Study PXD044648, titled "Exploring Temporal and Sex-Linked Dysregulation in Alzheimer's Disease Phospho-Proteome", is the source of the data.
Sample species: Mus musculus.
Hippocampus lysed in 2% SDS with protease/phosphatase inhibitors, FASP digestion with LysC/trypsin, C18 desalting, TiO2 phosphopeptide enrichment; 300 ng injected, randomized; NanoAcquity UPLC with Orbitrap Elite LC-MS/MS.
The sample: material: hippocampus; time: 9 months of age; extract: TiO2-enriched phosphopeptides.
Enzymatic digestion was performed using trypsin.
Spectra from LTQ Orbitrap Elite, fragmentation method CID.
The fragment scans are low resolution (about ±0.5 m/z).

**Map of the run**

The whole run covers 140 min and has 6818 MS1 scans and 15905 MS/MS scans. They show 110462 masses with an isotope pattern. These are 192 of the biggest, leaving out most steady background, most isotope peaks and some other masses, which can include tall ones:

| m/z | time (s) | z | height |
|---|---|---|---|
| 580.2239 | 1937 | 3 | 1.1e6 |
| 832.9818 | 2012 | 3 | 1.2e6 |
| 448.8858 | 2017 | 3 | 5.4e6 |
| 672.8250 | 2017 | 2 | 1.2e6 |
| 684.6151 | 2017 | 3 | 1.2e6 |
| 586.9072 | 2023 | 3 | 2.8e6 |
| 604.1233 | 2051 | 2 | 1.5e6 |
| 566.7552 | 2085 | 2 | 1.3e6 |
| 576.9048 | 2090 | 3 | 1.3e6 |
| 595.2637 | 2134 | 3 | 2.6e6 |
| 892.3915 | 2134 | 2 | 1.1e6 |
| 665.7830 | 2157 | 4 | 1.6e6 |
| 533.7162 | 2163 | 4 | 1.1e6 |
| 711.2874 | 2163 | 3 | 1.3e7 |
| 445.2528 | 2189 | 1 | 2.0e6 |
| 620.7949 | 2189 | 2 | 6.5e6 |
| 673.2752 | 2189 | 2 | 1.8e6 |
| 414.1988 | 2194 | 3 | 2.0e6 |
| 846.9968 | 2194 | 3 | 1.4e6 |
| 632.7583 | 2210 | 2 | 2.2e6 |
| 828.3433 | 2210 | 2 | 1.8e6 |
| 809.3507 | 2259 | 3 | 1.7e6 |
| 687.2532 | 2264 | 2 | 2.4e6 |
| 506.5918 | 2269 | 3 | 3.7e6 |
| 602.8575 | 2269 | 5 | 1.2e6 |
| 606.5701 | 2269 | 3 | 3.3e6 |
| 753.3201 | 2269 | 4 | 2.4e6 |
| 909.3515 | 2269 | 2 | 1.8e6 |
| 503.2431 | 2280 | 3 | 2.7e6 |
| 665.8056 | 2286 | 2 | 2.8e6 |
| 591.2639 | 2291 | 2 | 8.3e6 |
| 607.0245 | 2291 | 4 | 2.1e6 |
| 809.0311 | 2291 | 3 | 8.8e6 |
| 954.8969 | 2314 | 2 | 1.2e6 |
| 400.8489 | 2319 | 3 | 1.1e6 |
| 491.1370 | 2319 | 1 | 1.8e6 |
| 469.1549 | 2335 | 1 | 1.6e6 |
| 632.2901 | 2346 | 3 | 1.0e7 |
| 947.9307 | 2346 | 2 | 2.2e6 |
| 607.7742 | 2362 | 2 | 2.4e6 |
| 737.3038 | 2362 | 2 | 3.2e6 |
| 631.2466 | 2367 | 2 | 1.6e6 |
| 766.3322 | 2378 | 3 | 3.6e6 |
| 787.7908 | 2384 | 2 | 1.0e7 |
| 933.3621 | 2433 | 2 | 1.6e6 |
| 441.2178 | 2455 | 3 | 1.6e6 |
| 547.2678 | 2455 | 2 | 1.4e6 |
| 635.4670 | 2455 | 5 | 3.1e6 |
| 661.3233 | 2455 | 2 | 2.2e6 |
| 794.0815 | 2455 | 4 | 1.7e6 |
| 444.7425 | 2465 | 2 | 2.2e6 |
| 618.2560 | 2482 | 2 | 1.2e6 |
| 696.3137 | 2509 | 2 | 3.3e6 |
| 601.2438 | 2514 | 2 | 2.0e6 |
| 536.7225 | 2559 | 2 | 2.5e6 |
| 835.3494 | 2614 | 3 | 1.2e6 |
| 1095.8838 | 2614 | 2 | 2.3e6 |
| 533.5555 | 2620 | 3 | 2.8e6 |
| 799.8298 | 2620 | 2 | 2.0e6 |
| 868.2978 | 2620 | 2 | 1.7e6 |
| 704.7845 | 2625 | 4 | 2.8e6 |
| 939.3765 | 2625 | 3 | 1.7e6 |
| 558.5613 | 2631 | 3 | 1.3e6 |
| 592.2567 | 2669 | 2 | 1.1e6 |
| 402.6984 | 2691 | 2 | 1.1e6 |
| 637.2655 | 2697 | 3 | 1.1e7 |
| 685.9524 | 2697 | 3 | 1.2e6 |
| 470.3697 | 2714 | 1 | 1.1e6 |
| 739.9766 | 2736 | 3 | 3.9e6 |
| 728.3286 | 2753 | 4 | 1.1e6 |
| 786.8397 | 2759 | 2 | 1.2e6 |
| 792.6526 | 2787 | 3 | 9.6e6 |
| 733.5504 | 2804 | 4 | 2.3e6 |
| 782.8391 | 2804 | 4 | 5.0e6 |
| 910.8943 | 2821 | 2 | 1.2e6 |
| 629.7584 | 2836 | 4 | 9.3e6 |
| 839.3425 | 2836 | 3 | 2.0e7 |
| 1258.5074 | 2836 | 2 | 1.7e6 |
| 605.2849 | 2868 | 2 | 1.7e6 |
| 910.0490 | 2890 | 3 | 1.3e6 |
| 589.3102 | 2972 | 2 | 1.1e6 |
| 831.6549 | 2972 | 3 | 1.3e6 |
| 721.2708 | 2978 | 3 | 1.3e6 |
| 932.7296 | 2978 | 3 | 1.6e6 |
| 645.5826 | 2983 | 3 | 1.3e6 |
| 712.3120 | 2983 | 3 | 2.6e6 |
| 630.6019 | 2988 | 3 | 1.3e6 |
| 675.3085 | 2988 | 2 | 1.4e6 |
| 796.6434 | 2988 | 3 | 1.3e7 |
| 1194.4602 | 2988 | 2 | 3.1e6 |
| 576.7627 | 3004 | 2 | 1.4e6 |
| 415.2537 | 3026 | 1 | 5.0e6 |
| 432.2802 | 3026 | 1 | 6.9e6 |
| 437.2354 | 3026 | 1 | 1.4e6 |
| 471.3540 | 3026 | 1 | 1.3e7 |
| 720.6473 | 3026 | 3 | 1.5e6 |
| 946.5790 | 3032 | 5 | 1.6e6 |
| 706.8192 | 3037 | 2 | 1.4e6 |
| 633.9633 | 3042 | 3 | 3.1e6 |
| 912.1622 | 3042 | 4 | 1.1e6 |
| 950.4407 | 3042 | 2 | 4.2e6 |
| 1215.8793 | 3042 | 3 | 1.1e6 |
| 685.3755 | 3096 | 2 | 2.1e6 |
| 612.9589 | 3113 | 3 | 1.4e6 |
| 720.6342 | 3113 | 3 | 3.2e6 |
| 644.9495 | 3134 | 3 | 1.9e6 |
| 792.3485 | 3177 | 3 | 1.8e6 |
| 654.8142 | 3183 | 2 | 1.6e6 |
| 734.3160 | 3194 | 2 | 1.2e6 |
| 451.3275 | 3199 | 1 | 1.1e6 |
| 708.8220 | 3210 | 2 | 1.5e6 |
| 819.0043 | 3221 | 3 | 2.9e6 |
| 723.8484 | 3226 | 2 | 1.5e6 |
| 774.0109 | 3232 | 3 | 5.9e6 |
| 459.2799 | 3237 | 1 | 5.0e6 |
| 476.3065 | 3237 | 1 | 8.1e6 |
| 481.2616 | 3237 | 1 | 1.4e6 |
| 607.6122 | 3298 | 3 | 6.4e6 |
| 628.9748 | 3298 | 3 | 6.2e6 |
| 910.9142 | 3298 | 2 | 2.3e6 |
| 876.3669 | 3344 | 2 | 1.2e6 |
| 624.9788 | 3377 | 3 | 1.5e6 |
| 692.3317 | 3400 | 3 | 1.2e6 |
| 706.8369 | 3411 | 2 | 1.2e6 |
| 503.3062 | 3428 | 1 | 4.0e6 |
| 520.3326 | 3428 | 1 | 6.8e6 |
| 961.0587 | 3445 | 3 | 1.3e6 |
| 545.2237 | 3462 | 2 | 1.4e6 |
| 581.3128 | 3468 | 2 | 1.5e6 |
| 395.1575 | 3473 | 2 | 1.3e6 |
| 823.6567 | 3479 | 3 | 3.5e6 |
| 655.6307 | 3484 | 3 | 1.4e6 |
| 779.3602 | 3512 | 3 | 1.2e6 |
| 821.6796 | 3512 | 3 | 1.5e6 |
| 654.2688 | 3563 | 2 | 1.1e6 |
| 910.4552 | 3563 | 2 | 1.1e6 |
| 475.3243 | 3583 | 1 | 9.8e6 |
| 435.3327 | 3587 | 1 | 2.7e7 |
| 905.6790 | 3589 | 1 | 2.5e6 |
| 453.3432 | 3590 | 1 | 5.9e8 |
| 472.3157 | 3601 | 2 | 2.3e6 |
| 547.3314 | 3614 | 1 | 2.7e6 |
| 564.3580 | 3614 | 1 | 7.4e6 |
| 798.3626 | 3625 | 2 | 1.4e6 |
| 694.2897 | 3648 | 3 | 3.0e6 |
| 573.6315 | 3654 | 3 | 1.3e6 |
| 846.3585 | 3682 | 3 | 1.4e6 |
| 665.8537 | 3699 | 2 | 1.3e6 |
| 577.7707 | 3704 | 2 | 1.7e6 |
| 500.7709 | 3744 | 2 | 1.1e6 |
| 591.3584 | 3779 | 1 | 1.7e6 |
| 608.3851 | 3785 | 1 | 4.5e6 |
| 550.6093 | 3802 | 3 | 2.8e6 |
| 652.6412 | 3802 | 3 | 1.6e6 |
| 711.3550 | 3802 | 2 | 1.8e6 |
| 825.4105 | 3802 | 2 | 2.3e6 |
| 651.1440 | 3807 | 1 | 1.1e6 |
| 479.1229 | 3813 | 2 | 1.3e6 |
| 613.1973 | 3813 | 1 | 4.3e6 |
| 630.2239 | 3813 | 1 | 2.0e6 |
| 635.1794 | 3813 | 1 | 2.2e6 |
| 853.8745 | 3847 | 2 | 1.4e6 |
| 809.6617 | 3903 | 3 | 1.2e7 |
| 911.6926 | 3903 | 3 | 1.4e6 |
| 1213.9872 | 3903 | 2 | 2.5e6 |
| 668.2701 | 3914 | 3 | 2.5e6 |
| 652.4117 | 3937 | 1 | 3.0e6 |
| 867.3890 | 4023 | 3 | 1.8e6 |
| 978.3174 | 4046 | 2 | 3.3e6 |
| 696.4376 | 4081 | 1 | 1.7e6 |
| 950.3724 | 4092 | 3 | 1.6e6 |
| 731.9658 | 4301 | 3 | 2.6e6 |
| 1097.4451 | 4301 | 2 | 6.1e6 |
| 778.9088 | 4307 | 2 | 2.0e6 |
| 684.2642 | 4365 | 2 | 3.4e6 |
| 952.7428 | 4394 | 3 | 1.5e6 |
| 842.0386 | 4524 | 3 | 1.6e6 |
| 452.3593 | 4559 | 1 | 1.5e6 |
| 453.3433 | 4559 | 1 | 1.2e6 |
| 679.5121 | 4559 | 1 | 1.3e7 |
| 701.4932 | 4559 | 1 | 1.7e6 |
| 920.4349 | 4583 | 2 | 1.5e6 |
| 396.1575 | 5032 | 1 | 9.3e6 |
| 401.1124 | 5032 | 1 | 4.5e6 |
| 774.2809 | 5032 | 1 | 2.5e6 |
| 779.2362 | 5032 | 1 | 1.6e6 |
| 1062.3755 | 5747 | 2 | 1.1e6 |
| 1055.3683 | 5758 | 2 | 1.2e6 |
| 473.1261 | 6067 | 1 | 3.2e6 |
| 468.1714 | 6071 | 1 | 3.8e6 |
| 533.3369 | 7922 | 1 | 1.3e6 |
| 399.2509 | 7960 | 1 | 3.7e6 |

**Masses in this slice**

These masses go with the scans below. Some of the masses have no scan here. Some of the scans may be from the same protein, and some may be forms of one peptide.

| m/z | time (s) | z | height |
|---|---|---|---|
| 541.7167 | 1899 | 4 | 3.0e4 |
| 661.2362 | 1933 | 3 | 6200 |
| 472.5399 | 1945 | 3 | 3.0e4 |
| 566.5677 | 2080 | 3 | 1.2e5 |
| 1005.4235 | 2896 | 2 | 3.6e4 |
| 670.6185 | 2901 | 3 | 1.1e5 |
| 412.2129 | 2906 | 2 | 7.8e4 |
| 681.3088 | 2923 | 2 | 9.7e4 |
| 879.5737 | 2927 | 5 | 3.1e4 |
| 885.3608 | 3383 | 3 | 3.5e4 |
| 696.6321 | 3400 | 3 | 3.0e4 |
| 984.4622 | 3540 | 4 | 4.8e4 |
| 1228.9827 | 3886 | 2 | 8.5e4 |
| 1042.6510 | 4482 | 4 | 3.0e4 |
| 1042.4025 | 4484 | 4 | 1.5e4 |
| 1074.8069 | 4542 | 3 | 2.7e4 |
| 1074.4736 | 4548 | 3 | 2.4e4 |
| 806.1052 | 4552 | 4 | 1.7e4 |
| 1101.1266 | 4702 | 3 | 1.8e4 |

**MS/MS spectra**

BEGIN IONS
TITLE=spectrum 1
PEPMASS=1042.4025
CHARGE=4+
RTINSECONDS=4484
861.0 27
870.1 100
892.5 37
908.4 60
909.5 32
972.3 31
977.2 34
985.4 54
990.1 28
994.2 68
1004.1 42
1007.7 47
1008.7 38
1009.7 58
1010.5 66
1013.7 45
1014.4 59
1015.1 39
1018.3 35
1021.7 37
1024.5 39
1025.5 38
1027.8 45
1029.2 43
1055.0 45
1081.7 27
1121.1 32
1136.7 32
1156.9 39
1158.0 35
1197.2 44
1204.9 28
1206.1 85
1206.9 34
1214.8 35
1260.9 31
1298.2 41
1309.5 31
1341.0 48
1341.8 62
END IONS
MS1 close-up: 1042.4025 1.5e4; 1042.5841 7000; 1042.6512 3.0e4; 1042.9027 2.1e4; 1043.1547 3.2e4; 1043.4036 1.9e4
Possible identities:
1. RC[Carbamidomethyl]DVQEDS[Phospho]EGS[Phospho]ETDDNKDSTPFEDNEVQDEFLEK: 0.15
2. RC[Carbamidomethyl]DVQEDSEGS[Phospho]ETDDNKDST[Phospho]PFEDNEVQDEFLEK: 0.15
3. RC[Carbamidomethyl]DVQEDS[Phospho]EGSETDDNKDST[Phospho]PFEDNEVQDEFLEK: 0.10
4. RC[Carbamidomethyl]DVQEDSEGS[Phospho]ET[Phospho]DDNKDSTPFEDNEVQDEFLEK: 0.10
The fragments leave the site open.
From: Tyrosine-protein kinase BAZ1B (Baz1b, Q9Z277), if the peptide is right
What each peak is (best match): 861.0 y(14)-H2O++, 908.4 y(7)+, 909.5 y(7)+ isotope, 990.1 y(25)+++, 1007.7 y(8)+, 1008.7 y(8)+ isotope, 1018.3 precursor-H3PO4++++, 1021.7 y(17)++, 1121.1 b(18)++, 1136.7 y(9)+, 1214.8 b(20)++ or b(21)-H3PO4++

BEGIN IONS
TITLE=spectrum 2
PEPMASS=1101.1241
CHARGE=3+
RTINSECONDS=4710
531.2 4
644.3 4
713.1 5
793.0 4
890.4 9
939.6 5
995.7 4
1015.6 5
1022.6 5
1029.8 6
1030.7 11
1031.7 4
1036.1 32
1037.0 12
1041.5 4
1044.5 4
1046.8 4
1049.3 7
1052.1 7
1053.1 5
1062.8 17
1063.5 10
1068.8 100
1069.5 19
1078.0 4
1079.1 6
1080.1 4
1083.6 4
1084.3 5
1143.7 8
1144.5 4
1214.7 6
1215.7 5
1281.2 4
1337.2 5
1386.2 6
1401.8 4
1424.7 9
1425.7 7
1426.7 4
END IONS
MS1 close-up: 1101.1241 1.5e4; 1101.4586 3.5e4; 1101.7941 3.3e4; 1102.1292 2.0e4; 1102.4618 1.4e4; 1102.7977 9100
Possible identities:
1. S[Phospho]VVNS[Phospho]PHHSTQS[Phospho]DTC[Carbamidomethyl]PLAQEEILEINR: 0.15
2. S[Phospho]VVNS[Phospho]PHHS[Phospho]TQSDTC[Carbamidomethyl]PLAQEEILEINR: 0.15
3. SVVNS[Phospho]PHHS[Phospho]TQS[Phospho]DTC[Carbamidomethyl]PLAQEEILEINR: 0.10
4. S[Phospho]VVNS[Phospho]PHHST[Phospho]QSDTC[Carbamidomethyl]PLAQEEILEINR: 0.05
The fragments leave the site open.
From: Voltage-gated potassium channel KCNC1 (Kcnc1, P15388), if the peptide is right
What each peak is (best match): 531.2 y(4)+, 644.3 y(5)+, 713.1 y(12)++, 793.0 y(13)++, 890.4 b(15)-H3PO4++, 995.7 b(17)-H3PO4++, 1015.6 y(8)+, 1030.7 b(18)-H3PO4++, 1044.5 b(17)++, 1068.8 precursor-H3PO4+++, 1143.7 y(9)+, 1144.5 y(9)+ isotope, 1214.7 y(10)+, 1215.7 y(10)+ isotope, 1337.2 b(23)-H3PO4++, 1386.2 b(23)++, 1401.8 b(24)-H3PO4++, 1424.7 y(12)+, 1425.7 y(12)+ isotope

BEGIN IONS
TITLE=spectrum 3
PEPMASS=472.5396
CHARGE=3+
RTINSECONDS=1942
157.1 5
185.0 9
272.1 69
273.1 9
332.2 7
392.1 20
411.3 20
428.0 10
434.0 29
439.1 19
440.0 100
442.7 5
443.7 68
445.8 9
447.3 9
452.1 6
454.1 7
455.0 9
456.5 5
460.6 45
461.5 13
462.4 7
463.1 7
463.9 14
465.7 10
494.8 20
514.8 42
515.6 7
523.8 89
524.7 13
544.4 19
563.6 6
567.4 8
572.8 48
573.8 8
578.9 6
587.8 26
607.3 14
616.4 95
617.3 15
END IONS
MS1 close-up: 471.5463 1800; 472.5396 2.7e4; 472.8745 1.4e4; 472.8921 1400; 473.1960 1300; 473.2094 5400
Possible identities:
1. SPGSVSTHHSS[Phospho]PR: 0.90
2. SPGSVS[Phospho]THHSSPR: 0.05
The fragments leave the site open.
From: Membrane-associated guanylate kinase, WW and PDZ domain-containing protein 2 (Magi2, Q9WVQ1)
What each peak is (best match): 185.0 b(2)+, 272.1 y(2)+, 332.2 y(5)++, 428.0 b(5)+ or y(4)-H3PO4+, 439.1 y(3)+, 440.0 precursor-H3PO4+++, 443.7 y(12)+++, 445.8 b(9)++ or y(8)-H3PO4++, 494.8 y(8)++, 523.8 b(11)-H3PO4++, 544.4 y(9)++, 563.6 b(11)-H2O++, 567.4 y(11)-H3PO4++, 572.8 b(11)++, 587.8 y(10)++, 607.3 y(11)-H2O++, 616.4 y(11)++

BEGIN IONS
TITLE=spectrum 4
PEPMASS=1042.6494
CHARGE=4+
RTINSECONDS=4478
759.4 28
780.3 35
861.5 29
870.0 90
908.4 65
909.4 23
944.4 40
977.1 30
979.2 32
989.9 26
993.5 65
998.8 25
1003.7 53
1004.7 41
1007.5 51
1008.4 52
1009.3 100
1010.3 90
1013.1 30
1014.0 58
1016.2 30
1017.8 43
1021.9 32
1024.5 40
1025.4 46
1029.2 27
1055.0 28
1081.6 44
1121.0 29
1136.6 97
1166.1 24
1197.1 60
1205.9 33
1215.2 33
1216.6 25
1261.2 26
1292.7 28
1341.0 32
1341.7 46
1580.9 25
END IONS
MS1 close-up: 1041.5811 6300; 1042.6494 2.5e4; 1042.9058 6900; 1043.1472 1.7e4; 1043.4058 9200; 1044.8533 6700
Possible identities:
1. RC[Carbamidomethyl]DVQEDS[Phospho]EGS[Phospho]ETDDNKDSTPFEDNEVQDEFLEK at M+1: 0.15
2. RC[Carbamidomethyl]DVQEDSEGS[Phospho]ETDDNKDST[Phospho]PFEDNEVQDEFLEK at M+1: 0.10
3. RC[Carbamidomethyl]DVQEDS[Phospho]EGSETDDNKDST[Phospho]PFEDNEVQDEFLEK at M+1: 0.10
4. RC[Carbamidomethyl]DVQEDSEGS[Phospho]ET[Phospho]DDNKDSTPFEDNEVQDEFLEK at M+1: 0.10
The fragments leave the site open.
From: Tyrosine-protein kinase BAZ1B (Baz1b, Q9Z277), if the peptide is right
What each peak is (best match): 780.3 y(6)+, 870.0 y(14)++, 908.4 y(7)+, 909.4 y(7)+ isotope, 1007.5 y(8)+, 1017.8 precursor-H3PO4++++, 1021.9 y(17)++, 1121.0 b(18)++, 1136.6 y(9)+, 1166.1 b(20)-H3PO4++, 1215.2 b(20)++, 1341.0 b(33)+++, 1580.9 b(26)++ or b(27)-H3PO4++

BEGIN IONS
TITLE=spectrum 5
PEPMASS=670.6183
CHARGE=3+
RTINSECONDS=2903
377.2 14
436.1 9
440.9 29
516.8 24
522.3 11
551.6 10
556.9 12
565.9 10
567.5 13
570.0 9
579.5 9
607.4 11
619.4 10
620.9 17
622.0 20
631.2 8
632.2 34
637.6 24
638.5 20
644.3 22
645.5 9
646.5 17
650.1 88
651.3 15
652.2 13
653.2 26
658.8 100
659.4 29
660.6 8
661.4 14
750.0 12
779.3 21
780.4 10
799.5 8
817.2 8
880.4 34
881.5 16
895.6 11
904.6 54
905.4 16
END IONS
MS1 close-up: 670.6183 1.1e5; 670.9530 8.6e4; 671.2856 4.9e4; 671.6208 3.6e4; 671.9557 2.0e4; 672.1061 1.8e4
Possible identities:
1. TTKT[Phospho]PEDGGYTC[Carbamidomethyl]EITEK: 0.70
2. T[Phospho]TKTPEDGGYTC[Carbamidomethyl]EITEK: 0.15
3. TT[Phospho]KTPEDGGYTC[Carbamidomethyl]EITEK: 0.15
The fragments leave the site open.
From: a variant or close relative of Microtubule-associated protein 1B (Map1b, P14873)
What each peak is (best match): 377.2 y(3)+, 440.9 y(7)++, 516.8 b(10)-H3PO4++, 522.3 y(8)++, 565.9 b(10)++, 567.5 b(11)-H3PO4++, 579.5 y(10)++, 619.4 y(5)+, 750.0 y(13)++, 779.3 y(6)+, 780.4 y(6)+ isotope, 880.4 y(7)+, 881.5 y(7)+ isotope, 904.6 y(15)++

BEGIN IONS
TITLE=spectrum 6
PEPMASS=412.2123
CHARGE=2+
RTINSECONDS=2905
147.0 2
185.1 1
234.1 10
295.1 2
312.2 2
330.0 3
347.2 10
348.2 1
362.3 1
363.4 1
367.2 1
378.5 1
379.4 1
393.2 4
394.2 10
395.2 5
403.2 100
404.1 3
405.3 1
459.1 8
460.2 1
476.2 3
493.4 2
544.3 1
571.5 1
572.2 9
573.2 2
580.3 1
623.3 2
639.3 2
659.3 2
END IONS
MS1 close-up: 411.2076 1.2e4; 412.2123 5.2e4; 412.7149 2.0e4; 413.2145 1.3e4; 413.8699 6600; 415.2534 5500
Possible identities:
1. EAFEISK: 0.95
From: 14-3-3 protein zeta/delta (Ywhaz, P63101) (or a close relative)
What each peak is: 234.1 y(2)+, 312.2 y(5)++, 330.0 b(3)-H2O+, 347.2 y(3)+, 403.2 precursor-H2O++, 459.1 b(4)-H2O+ or y(4)-NH3+, 476.2 y(4)+, 572.2 b(5)-H2O+, 573.2 b(5)-H2O+ isotope, 623.3 y(5)+

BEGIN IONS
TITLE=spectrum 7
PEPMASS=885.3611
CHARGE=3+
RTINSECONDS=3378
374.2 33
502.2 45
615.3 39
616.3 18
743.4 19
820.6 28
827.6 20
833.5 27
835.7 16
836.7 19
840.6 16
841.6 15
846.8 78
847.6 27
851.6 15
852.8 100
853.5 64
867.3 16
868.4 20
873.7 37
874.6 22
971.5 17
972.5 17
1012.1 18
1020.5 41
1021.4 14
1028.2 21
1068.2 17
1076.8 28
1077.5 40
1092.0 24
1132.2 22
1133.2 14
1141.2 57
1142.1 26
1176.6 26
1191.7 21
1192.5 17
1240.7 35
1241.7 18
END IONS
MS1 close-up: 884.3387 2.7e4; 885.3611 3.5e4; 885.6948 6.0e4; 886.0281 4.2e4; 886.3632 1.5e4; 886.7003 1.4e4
Possible identities:
1. RPS[Phospho]PDDDLTDEDNDDMQLQAQR: 0.85
2. RPSPDDDLT[Phospho]DEDNDDMQLQAQR: 0.05
The fragments leave the site open.
From: E3 ubiquitin-protein ligase NEDD4 (Nedd4, P46935)
What each peak is (best match): 374.2 y(3)+, 502.2 y(4)+, 615.3 y(5)+, 616.3 y(5)+ isotope, 743.4 y(6)+, 833.5 b(14)++, 852.8 precursor-H3PO4+++, 971.5 y(8)-H2O+ or b(17)-H3PO4++, 1020.5 b(17)++, 1028.2 b(18)-H3PO4++, 1076.8 b(18)++, 1092.0 b(19)-H3PO4++, 1141.2 b(19)++, 1176.6 b(20)++, 1191.7 b(21)-H3PO4++, 1240.7 b(21)++

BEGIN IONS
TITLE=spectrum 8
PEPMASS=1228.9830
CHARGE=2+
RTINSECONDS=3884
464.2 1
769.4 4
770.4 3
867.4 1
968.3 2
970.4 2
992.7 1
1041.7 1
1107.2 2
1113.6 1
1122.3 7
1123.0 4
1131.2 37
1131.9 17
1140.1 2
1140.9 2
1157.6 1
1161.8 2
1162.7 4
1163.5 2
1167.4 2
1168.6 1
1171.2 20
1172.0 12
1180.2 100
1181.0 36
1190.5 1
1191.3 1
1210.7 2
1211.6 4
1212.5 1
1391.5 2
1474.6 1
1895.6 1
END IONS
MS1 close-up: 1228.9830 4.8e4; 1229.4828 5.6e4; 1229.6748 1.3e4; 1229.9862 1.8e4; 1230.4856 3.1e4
Possible identities:
1. IAELEEERS[Phospho]QGS[Phospho]TSNSDWMK: 0.80
From: Microtubule-associated protein 1B (Map1b, P14873), if the peptide is right
What each peak is: 464.2 y(3)+, 867.4 y(7)+, 968.3 y(8)+, 1107.2 b(19)-H3PO4++, 1167.4 b(10)-H3PO4+, 1180.2 precursor-H3PO4++, 1391.5 b(12)-H3PO4+, 1895.6 b(17)-H3PO4+

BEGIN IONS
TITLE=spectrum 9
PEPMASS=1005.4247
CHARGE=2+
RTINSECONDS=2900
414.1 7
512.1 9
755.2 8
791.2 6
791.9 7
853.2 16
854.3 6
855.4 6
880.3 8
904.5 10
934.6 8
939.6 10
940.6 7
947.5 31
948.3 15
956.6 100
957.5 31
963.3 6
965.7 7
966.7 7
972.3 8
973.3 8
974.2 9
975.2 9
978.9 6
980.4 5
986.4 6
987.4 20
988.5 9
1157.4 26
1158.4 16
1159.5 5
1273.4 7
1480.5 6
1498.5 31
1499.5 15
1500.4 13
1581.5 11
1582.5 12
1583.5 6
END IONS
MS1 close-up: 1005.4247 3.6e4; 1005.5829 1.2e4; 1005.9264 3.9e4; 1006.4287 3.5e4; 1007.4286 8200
Possible identities:
1. TTKT[Phospho]PEDGGYTC[Carbamidomethyl]EITEK: 0.90
From: a variant or close relative of Microtubule-associated protein 1B (Map1b, P14873)
What each peak is: 414.1 b(4)-H3PO4+, 512.1 b(4)+, 755.2 b(7)-H3PO4+, 791.2 y(14)-H3PO4++, 853.2 b(7)+, 854.3 b(7)+ isotope, 880.3 y(7)+, 904.5 y(15)++, 956.6 precursor-H3PO4++, 1157.4 y(10)+, 1158.4 y(10)+ isotope, 1480.5 y(13)-H2O+, 1498.5 y(13)+, 1499.5 y(13)+ isotope, 1581.5 y(14)-H3PO4+, 1582.5 y(14)-H3PO4+ isotope

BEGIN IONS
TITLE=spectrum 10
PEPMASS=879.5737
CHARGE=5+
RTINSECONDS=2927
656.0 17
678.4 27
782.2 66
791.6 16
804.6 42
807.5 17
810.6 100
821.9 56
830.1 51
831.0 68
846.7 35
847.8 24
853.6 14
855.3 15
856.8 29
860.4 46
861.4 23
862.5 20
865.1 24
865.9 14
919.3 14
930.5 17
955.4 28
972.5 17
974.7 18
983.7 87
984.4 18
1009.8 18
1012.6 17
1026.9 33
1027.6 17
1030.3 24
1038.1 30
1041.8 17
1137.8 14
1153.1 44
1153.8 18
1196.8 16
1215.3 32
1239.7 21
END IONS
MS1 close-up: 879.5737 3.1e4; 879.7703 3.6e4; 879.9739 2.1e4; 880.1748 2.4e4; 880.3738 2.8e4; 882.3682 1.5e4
Possible identities:
1. MQVDQEEPHTEEQQQQPQT[Phospho]PAENKAESEEMETSQAGSK: 0.65
2. MQVDQEEPHTEEQQQQPQTPAENKAES[Phospho]EEMETSQAGSK: 0.20
The fragments leave the site open.
From: Heat shock 70 kDa protein 4 (Hspa4, Q61316), if the peptide is right
What each peak is (best match): 678.4 y(7)+, 791.6 b(13)++, 807.5 y(8)+, 810.6 y(22)+++, 855.3 b(14)++, 983.7 b(16)++, 1038.1 b(26)+++, 1137.8 b(19)-H3PO4++, 1153.1 b(29)+++, 1196.8 b(30)+++ or y(11)+, 1215.3 y(22)++, 1239.7 b(31)+++

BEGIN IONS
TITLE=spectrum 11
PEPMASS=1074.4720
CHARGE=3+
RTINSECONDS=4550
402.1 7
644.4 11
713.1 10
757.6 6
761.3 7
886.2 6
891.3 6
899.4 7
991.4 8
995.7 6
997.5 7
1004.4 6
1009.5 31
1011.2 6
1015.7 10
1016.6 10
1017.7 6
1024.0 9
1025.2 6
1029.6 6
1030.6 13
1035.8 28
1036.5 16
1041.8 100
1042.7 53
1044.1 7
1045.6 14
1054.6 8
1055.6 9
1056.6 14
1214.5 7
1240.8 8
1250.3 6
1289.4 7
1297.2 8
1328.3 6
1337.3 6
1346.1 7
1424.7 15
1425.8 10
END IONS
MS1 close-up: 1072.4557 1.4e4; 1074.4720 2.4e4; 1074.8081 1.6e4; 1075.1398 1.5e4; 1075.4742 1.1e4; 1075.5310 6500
Possible identities:
1. SVVNS[Phospho]PHHSTQS[Phospho]DTC[Carbamidomethyl]PLAQEEILEINR: 0.20
2. SVVNS[Phospho]PHHS[Phospho]TQSDTC[Carbamidomethyl]PLAQEEILEINR: 0.20
3. S[Phospho]VVNS[Phospho]PHHSTQSDTC[Carbamidomethyl]PLAQEEILEINR: 0.15
4. SVVNS[Phospho]PHHST[Phospho]QSDTC[Carbamidomethyl]PLAQEEILEINR: 0.10
The fragments leave the site open.
From: Voltage-gated potassium channel KCNC1 (Kcnc1, P15388), if the peptide is right
What each peak is (best match): 402.1 y(3)+, 644.4 y(5)+, 713.1 y(12)++, 757.6 y(6)+, 991.4 b(18)-H3PO4++, 997.5 y(8)-H2O+, 1004.4 b(17)++, 1015.7 y(8)+, 1041.8 precursor-H3PO4+++, 1045.6 y(26)+++, 1214.5 y(10)+, 1240.8 b(22)-H3PO4++, 1289.4 b(22)++, 1297.2 b(23)-H3PO4++, 1328.3 y(22)++, 1337.3 b(23)-H2O++, 1346.1 b(23)++, 1424.7 y(12)+, 1425.8 y(12)+ isotope

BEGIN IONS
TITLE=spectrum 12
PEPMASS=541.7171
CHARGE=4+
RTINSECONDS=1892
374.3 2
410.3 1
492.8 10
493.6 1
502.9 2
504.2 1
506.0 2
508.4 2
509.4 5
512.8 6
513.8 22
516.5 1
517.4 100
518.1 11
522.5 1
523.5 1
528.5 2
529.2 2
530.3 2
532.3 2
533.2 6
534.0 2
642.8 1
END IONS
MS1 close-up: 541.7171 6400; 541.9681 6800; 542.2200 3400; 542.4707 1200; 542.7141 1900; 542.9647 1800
Possible identities:
1. THS[Phospho]REQS[Phospho]SQESGEETRR: 0.15
2. THS[Phospho]REQSSQES[Phospho]GEETRR: 0.15
3. T[Phospho]HSREQSSQES[Phospho]GEETRR: 0.10
4. T[Phospho]HSREQS[Phospho]SQESGEETRR: 0.10
The fragments leave the site open.
From: Secretogranin-1 (Chgb, P16014), if the peptide is right
What each peak is (best match): 517.4 precursor-H3PO4++++

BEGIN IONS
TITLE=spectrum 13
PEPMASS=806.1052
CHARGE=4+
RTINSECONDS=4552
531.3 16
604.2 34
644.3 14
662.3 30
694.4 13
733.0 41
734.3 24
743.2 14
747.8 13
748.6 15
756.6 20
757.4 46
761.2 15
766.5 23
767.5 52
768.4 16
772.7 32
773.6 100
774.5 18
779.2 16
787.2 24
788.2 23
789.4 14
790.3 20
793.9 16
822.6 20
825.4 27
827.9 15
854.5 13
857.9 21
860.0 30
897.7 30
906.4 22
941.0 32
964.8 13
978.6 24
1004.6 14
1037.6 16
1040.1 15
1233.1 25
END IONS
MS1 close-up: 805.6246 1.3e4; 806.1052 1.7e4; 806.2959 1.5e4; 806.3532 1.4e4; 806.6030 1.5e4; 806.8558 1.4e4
Possible identities:
1. S[Phospho]VVNS[Phospho]PHHSTQSDTC[Carbamidomethyl]PLAQEEILEINR: 0.15
2. SVVNS[Phospho]PHHS[Phospho]TQSDTC[Carbamidomethyl]PLAQEEILEINR: 0.15
3. SVVNS[Phospho]PHHSTQS[Phospho]DTC[Carbamidomethyl]PLAQEEILEINR: 0.15
4. SVVNS[Phospho]PHHSTQSDT[Phospho]C[Carbamidomethyl]PLAQEEILEINR: 0.10
The fragments leave the site open.
From: Voltage-gated potassium channel KCNC1 (Kcnc1, P15388), if the peptide is right
What each peak is (best match): 531.3 y(4)+, 604.2 b(10)++, 644.3 y(5)+, 662.3 b(12)-H3PO4++, 757.4 y(6)+, 822.6 b(21)+++, 860.0 b(22)+++, 941.0 b(24)+++, 978.6 b(25)+++, 1004.6 b(17)++, 1040.1 b(18)++, 1233.1 b(21)++

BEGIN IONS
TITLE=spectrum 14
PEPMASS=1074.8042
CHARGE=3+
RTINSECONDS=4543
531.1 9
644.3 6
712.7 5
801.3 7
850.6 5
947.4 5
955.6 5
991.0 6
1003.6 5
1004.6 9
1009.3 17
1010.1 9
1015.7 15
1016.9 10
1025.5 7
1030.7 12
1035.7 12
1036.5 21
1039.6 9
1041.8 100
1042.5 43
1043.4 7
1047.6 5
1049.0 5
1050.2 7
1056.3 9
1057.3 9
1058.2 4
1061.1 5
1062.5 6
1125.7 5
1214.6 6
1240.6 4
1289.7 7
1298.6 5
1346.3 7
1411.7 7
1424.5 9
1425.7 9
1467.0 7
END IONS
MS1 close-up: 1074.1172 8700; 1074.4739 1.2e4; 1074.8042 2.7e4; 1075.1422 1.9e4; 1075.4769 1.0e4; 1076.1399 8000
Possible identities:
1. SVVNS[Phospho]PHHSTQS[Phospho]DTC[Carbamidomethyl]PLAQEEILEINR at M+1: 0.25
2. SVVNS[Phospho]PHHS[Phospho]TQSDTC[Carbamidomethyl]PLAQEEILEINR at M+1: 0.20
3. SVVNS[Phospho]PHHST[Phospho]QSDTC[Carbamidomethyl]PLAQEEILEINR at M+1: 0.10
4. SVVNS[Phospho]PHHSTQSDT[Phospho]C[Carbamidomethyl]PLAQEEILEINR at M+1: 0.10
The fragments leave the site open.
From: Voltage-gated potassium channel KCNC1 (Kcnc1, P15388), if the peptide is right
What each peak is (best match): 531.1 y(4)+, 644.3 y(5)+, 801.3 b(7)+, 850.6 b(15)-H3PO4++, 955.6 b(17)-H3PO4++, 991.0 b(18)-H3PO4++, 1004.6 b(17)++, 1015.7 y(8)+, 1016.9 y(8)+ isotope, 1025.5 b(9)+, 1030.7 b(18)-H2O++, 1041.8 precursor-H3PO4+++, 1050.2 y(18)-H3PO4++, 1125.7 y(9)-H2O+, 1214.6 y(10)+, 1240.6 b(22)-H3PO4++, 1289.7 b(22)++, 1346.3 b(23)++, 1411.7 y(23)++, 1424.5 y(12)+, 1425.7 y(12)+ isotope, 1467.0 b(25)++

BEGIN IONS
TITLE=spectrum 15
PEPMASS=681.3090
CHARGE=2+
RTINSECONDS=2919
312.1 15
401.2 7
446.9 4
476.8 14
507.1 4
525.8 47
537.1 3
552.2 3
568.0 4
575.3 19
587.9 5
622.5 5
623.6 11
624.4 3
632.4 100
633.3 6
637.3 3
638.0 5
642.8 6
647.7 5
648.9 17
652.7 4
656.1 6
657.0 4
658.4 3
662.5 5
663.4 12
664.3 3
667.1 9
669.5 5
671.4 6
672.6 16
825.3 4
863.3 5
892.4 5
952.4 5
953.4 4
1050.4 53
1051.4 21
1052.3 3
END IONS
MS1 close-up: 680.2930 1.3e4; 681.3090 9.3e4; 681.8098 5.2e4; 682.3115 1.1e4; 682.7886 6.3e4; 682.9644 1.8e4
Possible identities:
1. DPVPQSGLS[Phospho]PER: 0.98
From: Probable proton-coupled zinc antiporter SLC30A3 (Slc30a3, P97441)
What each peak is: 312.1 b(3)+, 401.2 y(3)+, 476.8 y(9)-H3PO4++, 525.8 y(9)++, 537.1 b(5)+, 568.0 y(4)+, 575.3 y(10)++, 623.6 y(11)++, 632.4 precursor-H3PO4++, 663.4 b(7)-H2O+ or y(5)-H2O+, 672.6 precursor-H2O++, 825.3 y(7)+, 863.3 b(9)-H3PO4+, 952.4 y(9)-H3PO4+, 1050.4 y(9)+

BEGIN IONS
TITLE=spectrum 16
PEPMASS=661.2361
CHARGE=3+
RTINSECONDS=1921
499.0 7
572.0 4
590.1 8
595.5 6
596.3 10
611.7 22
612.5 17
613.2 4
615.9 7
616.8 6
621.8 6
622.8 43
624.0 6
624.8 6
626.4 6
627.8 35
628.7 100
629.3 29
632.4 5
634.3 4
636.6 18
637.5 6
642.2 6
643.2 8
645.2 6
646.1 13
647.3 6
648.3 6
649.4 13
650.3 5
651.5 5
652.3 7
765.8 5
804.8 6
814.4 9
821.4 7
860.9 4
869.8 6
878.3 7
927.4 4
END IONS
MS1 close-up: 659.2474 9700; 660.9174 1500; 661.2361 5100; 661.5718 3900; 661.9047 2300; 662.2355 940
Possible identities:
1. KPEDS[Phospho]ERDS[Phospho]DEEEEK: 0.99
From: AT-rich interactive domain-containing protein 4A (Arid4a, F8VPQ2)
What each peak is: 611.7 b(10)-H3PO4++, 628.7 precursor-H3PO4+++, 645.2 y(5)-H2O+, 804.8 b(13)-H3PO4++, 814.4 y(12)++

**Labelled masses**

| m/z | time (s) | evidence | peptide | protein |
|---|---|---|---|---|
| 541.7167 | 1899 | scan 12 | THS[Phospho]REQS[Phospho]SQESGEETRR (only a guess) | Chgb, if the peptide is right |
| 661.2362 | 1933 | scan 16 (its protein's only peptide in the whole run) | KPEDS[Phospho]ERDS[Phospho]DEEEEK | Arid4a (rests on one peptide) |
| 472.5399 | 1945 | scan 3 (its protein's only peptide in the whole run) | SPGSVSTHHSS[Phospho]PR (site uncertain) | Magi2 (rests on one peptide) |
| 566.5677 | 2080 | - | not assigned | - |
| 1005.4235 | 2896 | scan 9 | TTKT[Phospho]PEDGGYTC[Carbamidomethyl]EITEK | a variant or close relative of Map1b |
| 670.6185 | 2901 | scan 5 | TTKT[Phospho]PEDGGYTC[Carbamidomethyl]EITEK (site uncertain) | a variant or close relative of Map1b |
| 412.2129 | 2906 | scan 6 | EAFEISK | Ywhaz (or a close relative) |
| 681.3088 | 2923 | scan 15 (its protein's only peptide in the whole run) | DPVPQSGLS[Phospho]PER | Slc30a3 (rests on one peptide) |
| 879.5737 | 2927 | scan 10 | MQVDQEEPHTEEQQQQPQT[Phospho]PAENKAESEEMETSQAGSK (uncertain) | Hspa4, if the peptide is right |
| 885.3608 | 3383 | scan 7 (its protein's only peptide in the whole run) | RPS[Phospho]PDDDLTDEDNDDMQLQAQR (site uncertain) | Nedd4 (rests on one peptide) |
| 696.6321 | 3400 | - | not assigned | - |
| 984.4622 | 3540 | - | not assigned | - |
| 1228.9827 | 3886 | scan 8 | IAELEEERS[Phospho]QGS[Phospho]TSNSDWMK (uncertain) | Map1b, if the peptide is right |
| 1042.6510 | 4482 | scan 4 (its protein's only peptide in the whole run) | RC[Carbamidomethyl]DVQEDS[Phospho]EGS[Phospho]ETDDNKDSTPFEDNEVQDEFLEK at M+1 (only a guess) | Baz1b, if the peptide is right (rests on one peptide) |
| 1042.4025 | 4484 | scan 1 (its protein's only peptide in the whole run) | RC[Carbamidomethyl]DVQEDS[Phospho]EGS[Phospho]ETDDNKDSTPFEDNEVQDEFLEK (only a guess) | Baz1b, if the peptide is right (rests on one peptide) |
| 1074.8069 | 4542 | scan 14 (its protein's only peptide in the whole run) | SVVNS[Phospho]PHHSTQS[Phospho]DTC[Carbamidomethyl]PLAQEEILEINR at M+1 (only a guess) | Kcnc1, if the peptide is right (rests on one peptide) |
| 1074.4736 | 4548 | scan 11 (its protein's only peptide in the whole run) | SVVNS[Phospho]PHHSTQS[Phospho]DTC[Carbamidomethyl]PLAQEEILEINR (only a guess) | Kcnc1, if the peptide is right (rests on one peptide) |
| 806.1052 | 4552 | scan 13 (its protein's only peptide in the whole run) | S[Phospho]VVNS[Phospho]PHHSTQSDTC[Carbamidomethyl]PLAQEEILEINR (only a guess) | Kcnc1, if the peptide is right (rests on one peptide) |
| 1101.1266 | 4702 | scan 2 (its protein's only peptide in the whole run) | S[Phospho]VVNS[Phospho]PHHSTQS[Phospho]DTC[Carbamidomethyl]PLAQEEILEINR (only a guess) | Kcnc1, if the peptide is right (rests on one peptide) |